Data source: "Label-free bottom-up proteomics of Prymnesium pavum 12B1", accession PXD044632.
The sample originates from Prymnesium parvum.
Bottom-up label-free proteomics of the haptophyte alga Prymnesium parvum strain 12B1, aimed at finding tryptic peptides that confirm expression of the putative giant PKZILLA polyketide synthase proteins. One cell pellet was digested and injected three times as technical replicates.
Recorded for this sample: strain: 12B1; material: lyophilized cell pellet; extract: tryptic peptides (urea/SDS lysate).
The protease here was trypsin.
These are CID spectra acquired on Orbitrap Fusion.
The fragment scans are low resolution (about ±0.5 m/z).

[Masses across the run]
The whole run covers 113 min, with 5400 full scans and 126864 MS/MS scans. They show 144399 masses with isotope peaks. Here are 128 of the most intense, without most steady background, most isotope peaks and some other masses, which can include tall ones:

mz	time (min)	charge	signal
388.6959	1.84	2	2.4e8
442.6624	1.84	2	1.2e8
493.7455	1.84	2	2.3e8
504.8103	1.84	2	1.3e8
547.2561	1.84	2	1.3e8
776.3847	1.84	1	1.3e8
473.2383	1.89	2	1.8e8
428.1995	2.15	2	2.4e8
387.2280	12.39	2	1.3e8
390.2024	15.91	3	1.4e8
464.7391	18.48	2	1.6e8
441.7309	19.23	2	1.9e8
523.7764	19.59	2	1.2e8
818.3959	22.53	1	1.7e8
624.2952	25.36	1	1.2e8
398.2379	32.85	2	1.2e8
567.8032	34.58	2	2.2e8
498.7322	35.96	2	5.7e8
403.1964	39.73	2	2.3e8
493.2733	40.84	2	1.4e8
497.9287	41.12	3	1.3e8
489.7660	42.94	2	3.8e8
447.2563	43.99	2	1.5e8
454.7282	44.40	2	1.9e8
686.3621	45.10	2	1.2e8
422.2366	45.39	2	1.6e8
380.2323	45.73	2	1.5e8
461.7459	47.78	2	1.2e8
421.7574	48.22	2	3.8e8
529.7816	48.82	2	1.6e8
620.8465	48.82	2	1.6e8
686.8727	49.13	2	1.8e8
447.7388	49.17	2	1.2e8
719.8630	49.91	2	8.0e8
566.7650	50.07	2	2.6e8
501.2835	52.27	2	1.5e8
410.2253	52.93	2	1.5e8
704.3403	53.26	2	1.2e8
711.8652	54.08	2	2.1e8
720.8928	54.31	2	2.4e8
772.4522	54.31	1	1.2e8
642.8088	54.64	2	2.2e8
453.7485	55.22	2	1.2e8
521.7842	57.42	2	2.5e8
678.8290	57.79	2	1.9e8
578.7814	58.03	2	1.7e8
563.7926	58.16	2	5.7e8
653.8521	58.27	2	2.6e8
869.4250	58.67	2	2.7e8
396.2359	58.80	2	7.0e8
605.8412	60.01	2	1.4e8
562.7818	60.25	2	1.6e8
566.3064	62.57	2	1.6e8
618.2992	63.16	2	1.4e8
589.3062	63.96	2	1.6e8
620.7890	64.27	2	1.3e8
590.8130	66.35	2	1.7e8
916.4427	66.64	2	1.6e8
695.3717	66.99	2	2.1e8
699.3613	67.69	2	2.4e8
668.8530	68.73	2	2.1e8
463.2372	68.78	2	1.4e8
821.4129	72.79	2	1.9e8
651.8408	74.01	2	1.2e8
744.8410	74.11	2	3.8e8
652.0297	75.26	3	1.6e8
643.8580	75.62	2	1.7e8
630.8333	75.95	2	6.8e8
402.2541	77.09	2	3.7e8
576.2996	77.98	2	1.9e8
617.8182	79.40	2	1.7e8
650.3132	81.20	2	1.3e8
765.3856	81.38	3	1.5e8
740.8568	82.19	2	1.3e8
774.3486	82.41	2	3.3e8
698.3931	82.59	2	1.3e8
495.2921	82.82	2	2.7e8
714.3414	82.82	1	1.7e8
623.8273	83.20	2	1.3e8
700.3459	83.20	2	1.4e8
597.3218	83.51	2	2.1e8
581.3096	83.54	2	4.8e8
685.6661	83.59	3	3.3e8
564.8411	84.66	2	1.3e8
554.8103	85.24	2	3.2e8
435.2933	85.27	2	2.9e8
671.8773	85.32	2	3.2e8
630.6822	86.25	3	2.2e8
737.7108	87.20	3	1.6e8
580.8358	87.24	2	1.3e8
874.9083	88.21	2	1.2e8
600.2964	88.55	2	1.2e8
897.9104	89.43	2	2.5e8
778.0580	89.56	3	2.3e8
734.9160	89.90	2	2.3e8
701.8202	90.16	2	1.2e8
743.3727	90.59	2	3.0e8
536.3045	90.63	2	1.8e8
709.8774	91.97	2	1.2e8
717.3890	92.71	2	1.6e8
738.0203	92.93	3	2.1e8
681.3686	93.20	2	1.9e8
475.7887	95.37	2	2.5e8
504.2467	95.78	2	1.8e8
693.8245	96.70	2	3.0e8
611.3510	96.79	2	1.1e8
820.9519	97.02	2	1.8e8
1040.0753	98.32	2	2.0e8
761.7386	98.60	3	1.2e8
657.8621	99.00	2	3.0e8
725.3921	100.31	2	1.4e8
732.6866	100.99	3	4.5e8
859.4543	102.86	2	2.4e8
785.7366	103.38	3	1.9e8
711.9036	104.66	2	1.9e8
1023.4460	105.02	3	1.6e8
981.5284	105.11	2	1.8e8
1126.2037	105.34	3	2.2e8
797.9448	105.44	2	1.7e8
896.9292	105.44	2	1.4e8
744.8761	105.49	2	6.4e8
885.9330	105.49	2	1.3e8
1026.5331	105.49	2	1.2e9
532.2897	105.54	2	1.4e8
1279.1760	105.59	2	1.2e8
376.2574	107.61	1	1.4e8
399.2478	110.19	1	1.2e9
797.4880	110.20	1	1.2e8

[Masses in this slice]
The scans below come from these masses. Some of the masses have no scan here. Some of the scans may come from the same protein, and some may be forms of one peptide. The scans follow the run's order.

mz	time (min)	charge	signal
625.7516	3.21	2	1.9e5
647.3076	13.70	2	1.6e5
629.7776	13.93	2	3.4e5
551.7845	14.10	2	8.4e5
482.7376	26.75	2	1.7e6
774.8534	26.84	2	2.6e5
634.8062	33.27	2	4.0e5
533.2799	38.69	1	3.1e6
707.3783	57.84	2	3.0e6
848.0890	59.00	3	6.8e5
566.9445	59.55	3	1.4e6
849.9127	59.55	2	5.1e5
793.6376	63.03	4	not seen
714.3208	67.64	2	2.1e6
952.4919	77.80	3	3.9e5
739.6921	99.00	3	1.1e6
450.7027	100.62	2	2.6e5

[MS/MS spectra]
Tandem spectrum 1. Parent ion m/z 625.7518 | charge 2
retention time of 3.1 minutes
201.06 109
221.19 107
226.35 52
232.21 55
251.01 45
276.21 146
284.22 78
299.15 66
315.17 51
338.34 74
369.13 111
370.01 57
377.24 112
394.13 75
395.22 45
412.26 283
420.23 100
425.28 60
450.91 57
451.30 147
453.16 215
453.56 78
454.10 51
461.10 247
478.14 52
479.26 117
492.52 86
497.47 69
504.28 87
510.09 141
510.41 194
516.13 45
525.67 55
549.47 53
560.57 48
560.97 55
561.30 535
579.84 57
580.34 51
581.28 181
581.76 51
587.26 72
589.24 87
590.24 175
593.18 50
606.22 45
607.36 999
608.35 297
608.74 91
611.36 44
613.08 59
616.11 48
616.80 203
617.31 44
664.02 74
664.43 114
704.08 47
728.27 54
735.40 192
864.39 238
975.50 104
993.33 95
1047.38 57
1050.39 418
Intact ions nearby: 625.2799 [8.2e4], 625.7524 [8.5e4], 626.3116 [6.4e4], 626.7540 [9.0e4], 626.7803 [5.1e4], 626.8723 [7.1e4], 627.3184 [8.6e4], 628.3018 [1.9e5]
Potential peptides:
1. AEGEEADESEGK (confident, 99%)
Matched peaks: [(1050.39, "y10"), (864.39, "y8"), (616.80, "prec-H2O(2+)"), (735.40, "y7"), (590.24, "y11(2+)"), (664.43, "y6"), (369.13, "b4-H2O"), (201.06, "b2"), (975.50, "y9-H2O"), (420.23, "y4"), (993.33, "y9"), (587.26, "b6"), (497.47, "y9(2+)"), (1047.38, "b10"), (549.47, "y5"), (315.17, "y3-H2O"), (516.13, "b5")]

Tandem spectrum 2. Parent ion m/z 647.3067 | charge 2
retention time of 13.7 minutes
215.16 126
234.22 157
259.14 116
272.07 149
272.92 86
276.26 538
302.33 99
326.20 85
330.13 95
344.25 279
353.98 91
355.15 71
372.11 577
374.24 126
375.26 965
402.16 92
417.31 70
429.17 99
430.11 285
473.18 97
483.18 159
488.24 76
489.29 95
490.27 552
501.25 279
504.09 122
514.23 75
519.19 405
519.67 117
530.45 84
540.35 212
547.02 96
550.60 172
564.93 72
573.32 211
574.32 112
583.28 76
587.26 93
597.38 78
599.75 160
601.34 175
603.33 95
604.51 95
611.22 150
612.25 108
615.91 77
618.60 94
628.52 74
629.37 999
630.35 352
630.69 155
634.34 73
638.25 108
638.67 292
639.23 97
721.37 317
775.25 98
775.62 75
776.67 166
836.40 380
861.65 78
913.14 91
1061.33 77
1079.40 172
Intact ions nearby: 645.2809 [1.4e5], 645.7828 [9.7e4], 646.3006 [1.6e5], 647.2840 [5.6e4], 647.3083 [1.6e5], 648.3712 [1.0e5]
Potential peptides:
1. TLDKDSDGEVSK (fairly confident, 95%)
Matched peaks: [(519.19, "y5"), (836.40, "y8"), (721.37, "y7"), (501.25, "y5-H2O"), (540.35, "y10(2+)"), (573.32, "b5"), (1079.40, "y10"), (234.22, "y2"), (215.16, "b2"), (638.25, "prec-H2O(2+)"), (775.25, "b7"), (330.13, "b3"), (634.34, "y6")]

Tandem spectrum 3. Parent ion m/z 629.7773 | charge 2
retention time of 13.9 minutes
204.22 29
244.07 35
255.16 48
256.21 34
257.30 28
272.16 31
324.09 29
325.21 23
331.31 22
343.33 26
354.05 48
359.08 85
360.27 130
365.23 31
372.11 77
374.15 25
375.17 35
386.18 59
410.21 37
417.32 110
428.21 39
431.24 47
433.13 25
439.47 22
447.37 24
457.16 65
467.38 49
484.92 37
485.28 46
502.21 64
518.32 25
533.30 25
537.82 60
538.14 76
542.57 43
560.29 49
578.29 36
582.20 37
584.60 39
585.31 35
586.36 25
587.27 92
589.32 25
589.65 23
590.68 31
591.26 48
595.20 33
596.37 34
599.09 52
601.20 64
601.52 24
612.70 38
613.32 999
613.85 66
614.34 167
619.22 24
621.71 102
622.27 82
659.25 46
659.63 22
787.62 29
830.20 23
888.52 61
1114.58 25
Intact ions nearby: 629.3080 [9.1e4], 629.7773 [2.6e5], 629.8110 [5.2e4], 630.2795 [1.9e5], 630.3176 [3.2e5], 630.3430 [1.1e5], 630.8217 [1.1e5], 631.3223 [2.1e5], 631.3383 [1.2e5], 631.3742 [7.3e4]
Potential peptides: unassigned

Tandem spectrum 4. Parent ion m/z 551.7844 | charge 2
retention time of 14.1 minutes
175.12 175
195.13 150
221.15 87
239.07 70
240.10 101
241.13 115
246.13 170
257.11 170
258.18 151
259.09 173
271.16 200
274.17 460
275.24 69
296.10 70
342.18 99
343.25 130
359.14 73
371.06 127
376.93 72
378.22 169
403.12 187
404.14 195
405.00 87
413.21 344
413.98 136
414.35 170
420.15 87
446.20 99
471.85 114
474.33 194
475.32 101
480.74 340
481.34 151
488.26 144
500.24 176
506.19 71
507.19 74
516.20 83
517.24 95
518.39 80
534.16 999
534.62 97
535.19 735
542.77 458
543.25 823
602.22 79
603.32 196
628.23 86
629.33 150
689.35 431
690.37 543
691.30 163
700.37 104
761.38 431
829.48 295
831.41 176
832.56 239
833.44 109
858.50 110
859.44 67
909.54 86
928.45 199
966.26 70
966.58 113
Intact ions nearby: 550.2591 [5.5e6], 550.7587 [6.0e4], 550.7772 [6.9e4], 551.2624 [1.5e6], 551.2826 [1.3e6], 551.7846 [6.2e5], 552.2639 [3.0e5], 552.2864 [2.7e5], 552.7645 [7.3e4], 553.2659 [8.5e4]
Potential peptides:
1. AAQAASQ[+0.9840]AEVR (tentative, 55%)
2. AAQAASQAEVR picked at isotope +1 (doubtful, 35%)
Matched peaks for the leading candidate: [(543.25, "prec-H2O(2+)"), (690.37, "y6"), (274.17, "y2"), (761.38, "y7"), (413.21, "b5"), (480.74, "y9(2+)"), (829.48, "b9"), (832.56, "y8"), (271.16, "b3"), (928.45, "b10"), (603.32, "y5"), (474.33, "y4"), (403.12, "y3"), (500.24, "b6"), (175.12, "y1"), (691.30, "y6 M+1"), (629.33, "b7"), (833.44, "y8 M+1"), (700.37, "b8"), (342.18, "b4"), (507.19, "y10-H2O(2+)")]

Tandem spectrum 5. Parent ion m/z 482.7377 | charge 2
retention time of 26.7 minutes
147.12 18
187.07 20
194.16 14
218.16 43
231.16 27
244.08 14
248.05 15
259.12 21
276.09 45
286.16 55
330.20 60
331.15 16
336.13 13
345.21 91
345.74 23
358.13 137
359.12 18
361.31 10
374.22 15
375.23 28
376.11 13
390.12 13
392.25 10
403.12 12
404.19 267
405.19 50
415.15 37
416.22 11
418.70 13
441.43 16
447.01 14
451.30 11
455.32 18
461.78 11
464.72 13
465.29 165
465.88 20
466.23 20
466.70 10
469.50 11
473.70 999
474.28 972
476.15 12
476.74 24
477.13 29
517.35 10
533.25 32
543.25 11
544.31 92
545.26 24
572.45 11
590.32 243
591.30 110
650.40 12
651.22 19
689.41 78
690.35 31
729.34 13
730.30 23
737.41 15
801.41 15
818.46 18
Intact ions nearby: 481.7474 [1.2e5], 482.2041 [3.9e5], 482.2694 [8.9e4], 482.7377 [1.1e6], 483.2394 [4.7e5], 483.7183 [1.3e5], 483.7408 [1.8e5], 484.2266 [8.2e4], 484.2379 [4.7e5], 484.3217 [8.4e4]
Potential peptides:
1. QFVGEGEAK (confident, 99%)
Matched peaks: [(473.70, "prec-H2O(2+)"), (404.19, "y4"), (590.32, "y6"), (358.13, "b3-NH3"), (591.30, "y6 M+1"), (544.31, "b5-NH3"), (345.21, "y7(2+)"), (689.41, "y7"), (330.20, "y3-NH3"), (405.19, "y4 M+1"), (276.09, "b2"), (218.16, "y2"), (415.15, "b4-NH3"), (690.35, "y7 M+1"), (375.23, "b3"), (545.26, "b5-NH3 M+1"), (730.30, "b7-NH3"), (259.12, "b2-NH3"), (359.12, "b3-NH3 M+1"), (416.22, "b4-NH3 M+1")]

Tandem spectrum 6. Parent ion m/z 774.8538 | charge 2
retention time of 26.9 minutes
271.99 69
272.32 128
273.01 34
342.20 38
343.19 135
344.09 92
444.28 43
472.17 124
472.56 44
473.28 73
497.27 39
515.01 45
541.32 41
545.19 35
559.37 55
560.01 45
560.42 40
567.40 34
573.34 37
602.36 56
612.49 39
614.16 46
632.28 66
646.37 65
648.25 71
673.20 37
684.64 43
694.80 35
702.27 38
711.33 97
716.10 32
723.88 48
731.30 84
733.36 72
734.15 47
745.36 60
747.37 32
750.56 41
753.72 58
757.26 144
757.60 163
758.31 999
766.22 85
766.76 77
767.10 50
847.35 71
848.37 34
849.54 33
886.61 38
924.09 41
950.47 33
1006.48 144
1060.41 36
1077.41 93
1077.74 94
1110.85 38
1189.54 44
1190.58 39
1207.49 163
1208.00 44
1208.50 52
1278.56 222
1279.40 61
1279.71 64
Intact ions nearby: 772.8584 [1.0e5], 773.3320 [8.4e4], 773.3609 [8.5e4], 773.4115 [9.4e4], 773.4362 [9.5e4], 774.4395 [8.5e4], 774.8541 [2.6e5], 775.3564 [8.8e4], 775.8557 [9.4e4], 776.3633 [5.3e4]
Potential peptides:
1. AAQAMASANSSSEAPR (confident, 99%)
Matched peaks: [(1278.56, "y13"), (1207.49, "y12"), (343.19, "y3"), (272.32, "y2"), (472.17, "y4"), (1077.74, "b12"), (733.36, "y7"), (847.35, "y8"), (646.37, "y6"), (1279.40, "y13 M+1"), (559.37, "y5"), (614.16, "b7-NH3"), (541.32, "y5-H2O"), (702.27, "b8"), (342.20, "b4"), (1060.41, "b12-NH3"), (848.37, "y8 M+1")]

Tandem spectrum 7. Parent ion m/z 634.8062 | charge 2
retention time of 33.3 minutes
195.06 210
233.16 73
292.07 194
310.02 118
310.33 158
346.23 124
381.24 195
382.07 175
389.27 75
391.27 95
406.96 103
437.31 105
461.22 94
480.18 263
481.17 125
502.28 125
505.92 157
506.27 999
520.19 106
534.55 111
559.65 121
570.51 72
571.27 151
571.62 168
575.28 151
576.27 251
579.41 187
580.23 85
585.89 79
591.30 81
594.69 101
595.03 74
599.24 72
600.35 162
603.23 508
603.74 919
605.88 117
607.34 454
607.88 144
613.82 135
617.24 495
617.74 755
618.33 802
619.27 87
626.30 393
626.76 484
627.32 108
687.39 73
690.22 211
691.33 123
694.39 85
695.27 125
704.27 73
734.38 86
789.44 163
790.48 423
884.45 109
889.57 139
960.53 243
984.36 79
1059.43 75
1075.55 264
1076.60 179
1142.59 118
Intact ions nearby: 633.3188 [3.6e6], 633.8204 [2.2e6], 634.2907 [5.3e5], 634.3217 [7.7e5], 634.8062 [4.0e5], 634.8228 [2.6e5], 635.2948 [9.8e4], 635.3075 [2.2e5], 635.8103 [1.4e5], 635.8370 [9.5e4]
Potential peptides:
1. GHDAVVDGELEK (fairly confident, 90%)
Matched peaks: [(626.76, "prec-NH3(2+)"), (626.30, "prec-H2O(2+)"), (480.18, "b5"), (690.22, "y6"), (195.06, "b2"), (381.24, "b4"), (292.07, "b3-H2O"), (579.41, "b6"), (789.44, "y7"), (310.33, "b3"), (575.28, "y5"), (691.33, "y6 M+1"), (694.39, "b7"), (580.23, "b6 M+1"), (389.27, "y3")]

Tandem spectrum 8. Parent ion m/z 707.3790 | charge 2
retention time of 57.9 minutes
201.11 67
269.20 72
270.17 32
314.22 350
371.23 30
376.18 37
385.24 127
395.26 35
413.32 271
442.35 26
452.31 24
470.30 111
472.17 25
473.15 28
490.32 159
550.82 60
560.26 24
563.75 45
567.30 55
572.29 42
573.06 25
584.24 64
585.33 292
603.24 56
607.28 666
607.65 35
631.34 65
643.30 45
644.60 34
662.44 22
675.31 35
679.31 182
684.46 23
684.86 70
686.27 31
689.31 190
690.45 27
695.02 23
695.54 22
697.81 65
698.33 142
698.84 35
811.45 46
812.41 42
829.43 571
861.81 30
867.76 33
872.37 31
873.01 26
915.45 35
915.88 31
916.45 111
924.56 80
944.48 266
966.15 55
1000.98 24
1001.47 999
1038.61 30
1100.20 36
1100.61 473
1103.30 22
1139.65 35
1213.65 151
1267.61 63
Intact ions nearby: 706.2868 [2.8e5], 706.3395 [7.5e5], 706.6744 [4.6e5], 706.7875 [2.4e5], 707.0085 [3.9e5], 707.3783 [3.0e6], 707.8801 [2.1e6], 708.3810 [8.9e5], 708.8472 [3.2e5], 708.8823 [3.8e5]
Potential peptides:
1. TVIVGDPEINTQK (confident, 99%)
Matched peaks: [(1001.47, "y9"), (607.28, "y11(2+)"), (829.43, "y7"), (1100.61, "y10"), (314.22, "b3"), (585.33, "b6"), (413.32, "b4"), (944.48, "y8"), (490.32, "y4"), (1213.65, "y11"), (698.33, "prec-H2O(2+)"), (385.24, "a4"), (470.30, "b5"), (924.56, "b9"), (201.11, "b2"), (1267.61, "b12"), (550.82, "y10(2+)"), (603.24, "y5"), (567.30, "b6-H2O"), (376.18, "y3"), (1139.65, "b11"), (395.26, "b4-H2O"), (1038.61, "b10"), (442.35, "a5"), (472.17, "y4-H2O"), (452.31, "b5-H2O")]

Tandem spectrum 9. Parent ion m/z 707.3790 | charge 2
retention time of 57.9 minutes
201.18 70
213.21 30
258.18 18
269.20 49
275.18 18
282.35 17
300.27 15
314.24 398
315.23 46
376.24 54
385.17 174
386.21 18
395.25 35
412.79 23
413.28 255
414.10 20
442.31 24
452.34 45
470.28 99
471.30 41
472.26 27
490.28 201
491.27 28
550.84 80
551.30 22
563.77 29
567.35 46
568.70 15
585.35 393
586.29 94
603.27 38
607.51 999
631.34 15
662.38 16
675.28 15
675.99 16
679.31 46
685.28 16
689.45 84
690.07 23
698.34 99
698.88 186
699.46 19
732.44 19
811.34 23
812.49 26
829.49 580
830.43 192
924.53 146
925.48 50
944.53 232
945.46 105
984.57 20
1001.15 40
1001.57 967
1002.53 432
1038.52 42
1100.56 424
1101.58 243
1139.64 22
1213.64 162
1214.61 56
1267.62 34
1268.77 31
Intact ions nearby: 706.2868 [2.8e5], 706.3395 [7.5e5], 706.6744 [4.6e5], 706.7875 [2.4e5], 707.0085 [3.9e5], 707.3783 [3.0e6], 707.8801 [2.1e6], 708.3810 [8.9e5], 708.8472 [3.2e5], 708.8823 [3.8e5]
The same precursor as scan 8 and at about the same time. Recurring here: scan 8's y5, y7, y8, y9, y10, y10(2+), y11 and y11(2+).
Potential peptides:
1. TVIVGDPEINTQK (confident, 99%)
Matched peaks: [(607.51, "y11(2+)"), (1001.57, "y9"), (829.49, "y7"), (1002.53, "y9 M+1"), (1100.56, "y10"), (314.24, "b3"), (585.35, "b6"), (413.28, "b4"), (1101.58, "y10 M+1"), (944.53, "y8"), (490.28, "y4"), (830.43, "y7 M+1"), (385.17, "a4"), (1213.64, "y11"), (924.53, "b9"), (945.46, "y8 M+1"), (470.28, "b5"), (698.34, "prec-H2O(2+)"), (586.29, "b6 M+1"), (550.84, "y10(2+)"), (201.18, "b2"), (1214.61, "y11 M+1"), (376.24, "y3"), (925.48, "b9 M+1"), (567.35, "b6-H2O"), (452.34, "b5-H2O"), (1038.52, "b10"), (471.30, "b5 M+1"), (603.27, "y5"), (395.25, "b4-H2O"), (1267.62, "b12"), (1268.77, "b12 M+1"), (491.27, "y4 M+1"), (812.49, "y7-NH3"), (442.31, "a5"), (811.34, "b8"), (1139.64, "b11"), (414.10, "b4 M+1"), (258.18, "y2-NH3"), (275.18, "y2")]

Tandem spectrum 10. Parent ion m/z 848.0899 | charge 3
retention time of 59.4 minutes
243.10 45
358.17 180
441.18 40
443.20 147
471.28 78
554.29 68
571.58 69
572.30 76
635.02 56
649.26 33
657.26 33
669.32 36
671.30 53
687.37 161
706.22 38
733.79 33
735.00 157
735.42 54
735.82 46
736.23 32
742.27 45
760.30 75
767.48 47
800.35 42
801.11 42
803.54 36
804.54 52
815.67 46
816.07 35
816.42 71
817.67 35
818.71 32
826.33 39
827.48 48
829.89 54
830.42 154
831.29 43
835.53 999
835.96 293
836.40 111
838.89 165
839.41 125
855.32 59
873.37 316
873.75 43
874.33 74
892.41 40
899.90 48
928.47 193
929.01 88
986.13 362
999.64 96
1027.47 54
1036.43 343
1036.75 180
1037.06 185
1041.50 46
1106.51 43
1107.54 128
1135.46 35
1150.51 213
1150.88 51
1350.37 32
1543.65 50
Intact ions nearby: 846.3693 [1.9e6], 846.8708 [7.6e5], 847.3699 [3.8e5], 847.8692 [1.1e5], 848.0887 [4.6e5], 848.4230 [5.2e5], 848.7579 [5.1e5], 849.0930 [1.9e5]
Potential peptides:
1. IEDITDGEPAGASSAEPPKPPPPAAK (fairly confident, 90%)
Matched peaks: [(835.53, "y18(2+)"), (986.13, "y21(2+)"), (1036.43, "y22(2+)"), (873.37, "b8"), (1150.51, "y24(2+)"), (928.47, "y20(2+)"), (358.17, "b3"), (687.37, "b6 or y14(2+)"), (999.64, "y10"), (471.28, "b4"), (572.30, "b5"), (554.29, "b5-H2O"), (855.32, "b8-H2O"), (635.02, "y13-H2O(2+)"), (1543.65, "b16"), (899.90, "y19(2+)"), (1041.50, "b10"), (243.10, "b2"), (669.32, "b6-H2O")]

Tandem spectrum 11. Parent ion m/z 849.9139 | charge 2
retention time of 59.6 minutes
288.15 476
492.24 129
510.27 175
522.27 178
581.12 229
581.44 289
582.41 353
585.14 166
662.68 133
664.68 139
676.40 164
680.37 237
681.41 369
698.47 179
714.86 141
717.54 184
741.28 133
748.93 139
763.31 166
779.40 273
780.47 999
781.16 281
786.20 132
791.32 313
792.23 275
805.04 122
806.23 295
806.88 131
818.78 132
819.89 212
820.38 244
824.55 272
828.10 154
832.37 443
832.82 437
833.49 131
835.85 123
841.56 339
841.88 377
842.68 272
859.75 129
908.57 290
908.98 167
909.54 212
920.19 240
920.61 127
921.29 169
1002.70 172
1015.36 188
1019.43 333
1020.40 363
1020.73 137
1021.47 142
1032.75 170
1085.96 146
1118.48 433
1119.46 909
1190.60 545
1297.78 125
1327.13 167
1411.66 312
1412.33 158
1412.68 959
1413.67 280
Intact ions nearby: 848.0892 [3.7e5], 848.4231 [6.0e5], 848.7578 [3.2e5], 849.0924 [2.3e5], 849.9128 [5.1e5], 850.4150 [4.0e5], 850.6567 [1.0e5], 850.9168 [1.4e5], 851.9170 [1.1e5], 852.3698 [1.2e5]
Potential peptides:
1. SALTHAVVEGSEDDIR (confident, 99%)
Matched peaks: [(288.15, "y2"), (1118.48, "y10"), (841.88, "prec-NH3(2+)"), (1019.43, "y9"), (791.32, "y7"), (1411.66, "b14"), (908.57, "b9"), (779.40, "b8"), (680.37, "b7"), (510.27, "b5"), (492.24, "b5-H2O")]

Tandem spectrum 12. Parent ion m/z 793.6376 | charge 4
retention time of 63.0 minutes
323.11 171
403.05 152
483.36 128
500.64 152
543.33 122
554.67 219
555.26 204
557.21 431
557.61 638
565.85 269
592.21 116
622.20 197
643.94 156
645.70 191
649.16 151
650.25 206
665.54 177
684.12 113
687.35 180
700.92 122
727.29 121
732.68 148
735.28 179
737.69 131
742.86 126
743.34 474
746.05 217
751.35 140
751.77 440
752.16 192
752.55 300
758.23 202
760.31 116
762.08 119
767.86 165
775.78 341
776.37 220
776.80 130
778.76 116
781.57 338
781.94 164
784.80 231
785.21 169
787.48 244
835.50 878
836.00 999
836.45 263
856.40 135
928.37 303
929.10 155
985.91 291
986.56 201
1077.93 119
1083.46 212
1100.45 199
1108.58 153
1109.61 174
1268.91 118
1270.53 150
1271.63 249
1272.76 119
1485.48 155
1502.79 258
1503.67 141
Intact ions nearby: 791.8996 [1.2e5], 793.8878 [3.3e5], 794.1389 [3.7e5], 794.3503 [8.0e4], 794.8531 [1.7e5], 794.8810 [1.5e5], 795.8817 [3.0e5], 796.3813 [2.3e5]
Relative to scan 10, the neutral mass is about 629.27 Da heavier. Shared peaks include that scan's y18(2+) and y20(2+). Shifted by that mass: scan 10's b4 to 1100.45 (b9 here), b8 to 1502.79 (b13 here).
Potential peptides:
1. QEESRIEDITDGEPAGASSAEPPKPPPPAAK (confident, 99%)
Matched peaks: [(835.50, "y18(2+)"), (557.61, "y18(3+)"), (743.34, "b6"), (928.37, "y20(2+)"), (985.91, "y21(2+) or b29(3+)"), (1502.79, "b13"), (1271.63, "y26(2+)"), (1083.46, "b9-NH3"), (1100.45, "b9"), (687.35, "b12(2+) or y14(2+)"), (643.94, "y13(2+)"), (1503.67, "b13 M+1"), (751.35, "y16(2+)"), (483.36, "y5"), (1077.93, "b21-H2O(2+)")]

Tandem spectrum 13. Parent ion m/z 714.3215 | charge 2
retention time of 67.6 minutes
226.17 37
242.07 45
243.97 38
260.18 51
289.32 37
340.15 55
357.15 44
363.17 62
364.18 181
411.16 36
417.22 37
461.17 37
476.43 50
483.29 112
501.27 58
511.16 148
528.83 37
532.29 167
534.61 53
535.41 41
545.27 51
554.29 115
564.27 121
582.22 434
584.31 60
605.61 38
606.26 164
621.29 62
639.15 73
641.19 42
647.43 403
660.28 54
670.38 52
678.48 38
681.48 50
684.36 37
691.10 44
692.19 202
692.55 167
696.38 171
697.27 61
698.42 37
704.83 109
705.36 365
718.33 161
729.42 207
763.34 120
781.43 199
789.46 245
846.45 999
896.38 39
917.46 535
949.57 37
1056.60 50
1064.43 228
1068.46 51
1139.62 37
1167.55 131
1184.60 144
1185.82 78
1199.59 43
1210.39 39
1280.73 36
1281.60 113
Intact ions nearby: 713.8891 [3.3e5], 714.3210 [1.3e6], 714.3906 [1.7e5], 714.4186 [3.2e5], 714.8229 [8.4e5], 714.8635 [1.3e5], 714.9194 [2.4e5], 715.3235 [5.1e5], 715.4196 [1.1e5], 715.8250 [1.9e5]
Potential peptides:
1. TDFFAGAADENAAK (confident, 99%)
Matched peaks: [(846.45, "y9"), (917.46, "y10"), (582.22, "b5"), (647.43, "y6"), (705.36, "prec-H2O(2+)"), (789.46, "y8"), (1064.43, "y11"), (781.43, "b8"), (364.18, "b3"), (532.29, "y5"), (606.26, "y12(2+)"), (718.33, "y7"), (511.16, "b4"), (564.27, "b5-H2O"), (763.34, "b8-H2O"), (554.29, "a5"), (1281.60, "b13"), (483.29, "a4"), (639.15, "b6"), (621.29, "b6-H2O"), (896.38, "b9"), (1210.39, "b12"), (289.32, "y3"), (1139.62, "b11")]

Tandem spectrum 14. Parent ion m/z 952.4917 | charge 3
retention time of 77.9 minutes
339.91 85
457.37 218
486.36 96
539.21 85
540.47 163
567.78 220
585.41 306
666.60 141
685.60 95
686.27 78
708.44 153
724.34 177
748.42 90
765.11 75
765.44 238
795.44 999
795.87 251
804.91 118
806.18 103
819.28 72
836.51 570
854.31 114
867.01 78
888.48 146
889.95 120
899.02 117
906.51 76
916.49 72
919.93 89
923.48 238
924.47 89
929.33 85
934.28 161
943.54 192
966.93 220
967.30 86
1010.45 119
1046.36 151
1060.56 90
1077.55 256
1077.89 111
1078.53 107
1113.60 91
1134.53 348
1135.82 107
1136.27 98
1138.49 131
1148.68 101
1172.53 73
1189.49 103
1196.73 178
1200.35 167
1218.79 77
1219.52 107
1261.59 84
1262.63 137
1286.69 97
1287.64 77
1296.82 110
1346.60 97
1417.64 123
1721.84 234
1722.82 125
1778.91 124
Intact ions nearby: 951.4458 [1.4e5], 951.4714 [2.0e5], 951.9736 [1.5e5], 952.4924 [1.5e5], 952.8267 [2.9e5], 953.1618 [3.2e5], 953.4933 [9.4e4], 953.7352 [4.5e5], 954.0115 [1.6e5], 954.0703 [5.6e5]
Potential peptides:
1. IGPQGNVVASPQTSGQSLGPGQPLGAGQPR (fairly confident, 90%)
Matched peaks: [(795.44, "y8"), (836.51, "b9"), (1134.53, "y12"), (585.41, "y6"), (1077.55, "y11"), (923.48, "y9 or b10"), (765.44, "b8"), (1721.84, "b18"), (567.78, "y12(2+)"), (966.93, "y20(2+) or b21(2+)"), (457.37, "y4"), (1200.35, "b26(2+)"), (1046.36, "y22(2+)"), (1722.82, "b18 M+1"), (1778.91, "b19"), (889.95, "b19(2+)"), (1010.45, "y21(2+)"), (804.91, "b17(2+)"), (854.31, "y18(2+)"), (1148.68, "b12"), (1136.27, "b24(2+) or y24-H2O(2+)"), (748.42, "b8-NH3"), (1060.56, "y11-NH3"), (539.21, "y11(2+) or a6"), (819.28, "b9-NH3")]

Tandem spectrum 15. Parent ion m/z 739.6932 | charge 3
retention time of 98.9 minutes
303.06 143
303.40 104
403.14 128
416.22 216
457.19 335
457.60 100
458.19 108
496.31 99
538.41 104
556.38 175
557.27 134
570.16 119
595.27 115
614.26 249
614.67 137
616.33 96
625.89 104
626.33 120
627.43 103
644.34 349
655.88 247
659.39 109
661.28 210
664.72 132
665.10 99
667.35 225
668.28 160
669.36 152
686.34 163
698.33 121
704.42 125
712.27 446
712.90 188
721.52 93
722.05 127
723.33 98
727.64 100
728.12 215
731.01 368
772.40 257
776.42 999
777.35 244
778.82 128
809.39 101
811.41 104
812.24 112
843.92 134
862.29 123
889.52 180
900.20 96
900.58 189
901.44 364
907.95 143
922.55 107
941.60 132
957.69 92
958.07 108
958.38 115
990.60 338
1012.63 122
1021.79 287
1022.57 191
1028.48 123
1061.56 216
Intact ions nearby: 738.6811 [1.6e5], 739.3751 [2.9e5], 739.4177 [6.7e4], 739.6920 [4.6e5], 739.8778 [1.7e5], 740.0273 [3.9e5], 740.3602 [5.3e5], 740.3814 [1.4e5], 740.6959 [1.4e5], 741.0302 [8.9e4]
Potential peptides:
1. AAMEQLQQQQATIDNMLQR (confident, 99%)
Matched peaks: [(776.42, "y6"), (712.27, "b13-H2O(2+)"), (901.44, "b16(2+)"), (644.34, "b6"), (990.60, "y8"), (772.40, "b7"), (614.26, "b11(2+)"), (777.35, "y6 M+1"), (1061.56, "y9"), (416.22, "y3"), (661.28, "y5"), (889.52, "y7"), (907.95, "y15(2+)"), (843.92, "y14(2+)"), (403.14, "b4"), (1028.48, "b9"), (626.33, "b6-H2O"), (595.27, "y10(2+)"), (659.39, "y11(2+)"), (958.07, "b17(2+)"), (665.10, "b12(2+)"), (723.33, "y12(2+)"), (616.33, "a6"), (721.52, "b13(2+)")]

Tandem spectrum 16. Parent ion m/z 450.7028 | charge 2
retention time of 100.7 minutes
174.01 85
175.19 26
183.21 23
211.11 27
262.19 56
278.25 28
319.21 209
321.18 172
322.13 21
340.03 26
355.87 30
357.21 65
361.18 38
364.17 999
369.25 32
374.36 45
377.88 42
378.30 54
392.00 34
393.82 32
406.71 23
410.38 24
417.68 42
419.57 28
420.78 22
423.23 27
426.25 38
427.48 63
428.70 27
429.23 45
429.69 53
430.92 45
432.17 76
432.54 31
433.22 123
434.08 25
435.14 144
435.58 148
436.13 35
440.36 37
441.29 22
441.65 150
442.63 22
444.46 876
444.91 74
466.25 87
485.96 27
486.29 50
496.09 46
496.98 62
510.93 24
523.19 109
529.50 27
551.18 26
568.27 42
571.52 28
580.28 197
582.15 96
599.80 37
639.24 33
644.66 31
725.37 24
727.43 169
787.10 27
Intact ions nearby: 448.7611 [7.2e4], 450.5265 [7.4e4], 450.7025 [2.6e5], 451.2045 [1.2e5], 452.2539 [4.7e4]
Potential peptides:
1. [+42.0106]-MFGGFGSR (confident, 99%)
Matched peaks: [(364.17, "y7(2+)"), (319.21, "y3"), (580.28, "y6"), (321.18, "b2"), (727.43, "y7"), (441.65, "prec-H2O(2+)"), (435.14, "b4"), (523.19, "y5"), (582.15, "b5"), (466.25, "y4"), (174.01, "b1"), (262.19, "y2"), (378.30, "b3"), (639.24, "b6")]

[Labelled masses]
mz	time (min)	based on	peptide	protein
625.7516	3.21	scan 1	AEGEEADESEGK	Nuclear migration protein nudC (A0AB34J353)
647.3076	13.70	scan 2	TLDKDSDGEVSK	EF-hand domain-containing protein (A0AB34IN96)
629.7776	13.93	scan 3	unknown	-
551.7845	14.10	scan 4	AAQAASQ[+0.9840]AEVR (uncertain)	Centrosomal protein of 162 kDa (A0AB34IUW9)
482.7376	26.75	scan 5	QFVGEGEAK	Tim44-like domain-containing protein (A0AB34IYE8)
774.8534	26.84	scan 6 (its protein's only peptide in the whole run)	AAQAMASANSSSEAPR	Uncharacterized protein (A0AB34IHF3) (rests on one peptide)
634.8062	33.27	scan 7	GHDAVVDGELEK	Nuclear migration protein nudC (A0AB34J353)
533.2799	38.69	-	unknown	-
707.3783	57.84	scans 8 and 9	TVIVGDPEINTQK	Nuclear migration protein nudC (A0AB34J353)
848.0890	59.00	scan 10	IEDITDGEPAGASSAEPPKPPPPAAK	Nuclear migration protein nudC (A0AB34J353)
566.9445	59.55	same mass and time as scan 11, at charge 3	SALTHAVVEGSEDDIR	Tim44-like domain-containing protein (A0AB34IYE8)
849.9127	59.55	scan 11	SALTHAVVEGSEDDIR	Tim44-like domain-containing protein (A0AB34IYE8)
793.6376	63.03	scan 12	QEESRIEDITDGEPAGASSAEPPKPPPPAAK	Nuclear migration protein nudC (A0AB34J353)
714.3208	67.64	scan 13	TDFFAGAADENAAK	Nuclear migration protein nudC (A0AB34J353)
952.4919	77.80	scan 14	IGPQGNVVASPQTSGQSLGPGQPLGAGQPR	Ubiquitin fusion degradation protein 1 (A0AB34K5A0)
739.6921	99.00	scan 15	AAMEQLQQQQATIDNMLQR	Centrosomal protein of 162 kDa (A0AB34IUW9)
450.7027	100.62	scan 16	[+42.0106]-MFGGFGSR	Ubiquitin fusion degradation protein 1 (A0AB34K5A0)

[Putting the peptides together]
- Scans 1, 7, 8, 9, 10, 12 and 13: 6 peptides of Nuclear migration protein nudC (AB1Y20_006413, A0AB34J353). These scans cover residues 35-48, 97-139, 192-203 and 240-252 of its 315 residues.
- Scans 4 and 15: 2 peptides of Centrosomal protein of 162 kDa (AB1Y20_007827, A0AB34IUW9). These scans cover residues 407-417 and 479-497 of its 578 residues.
- Scans 5 and 11: 2 peptides of Tim44-like domain-containing protein (AB1Y20_004912, A0AB34IYE8). These scans cover residues 76-84 and 315-330 of its 364 residues.
- Scans 14 and 16: 2 peptides of Ubiquitin fusion degradation protein 1 (AB1Y20_009766, A0AB34K5A0). These scans cover residues 15-22 and 303-332 of its 373 residues.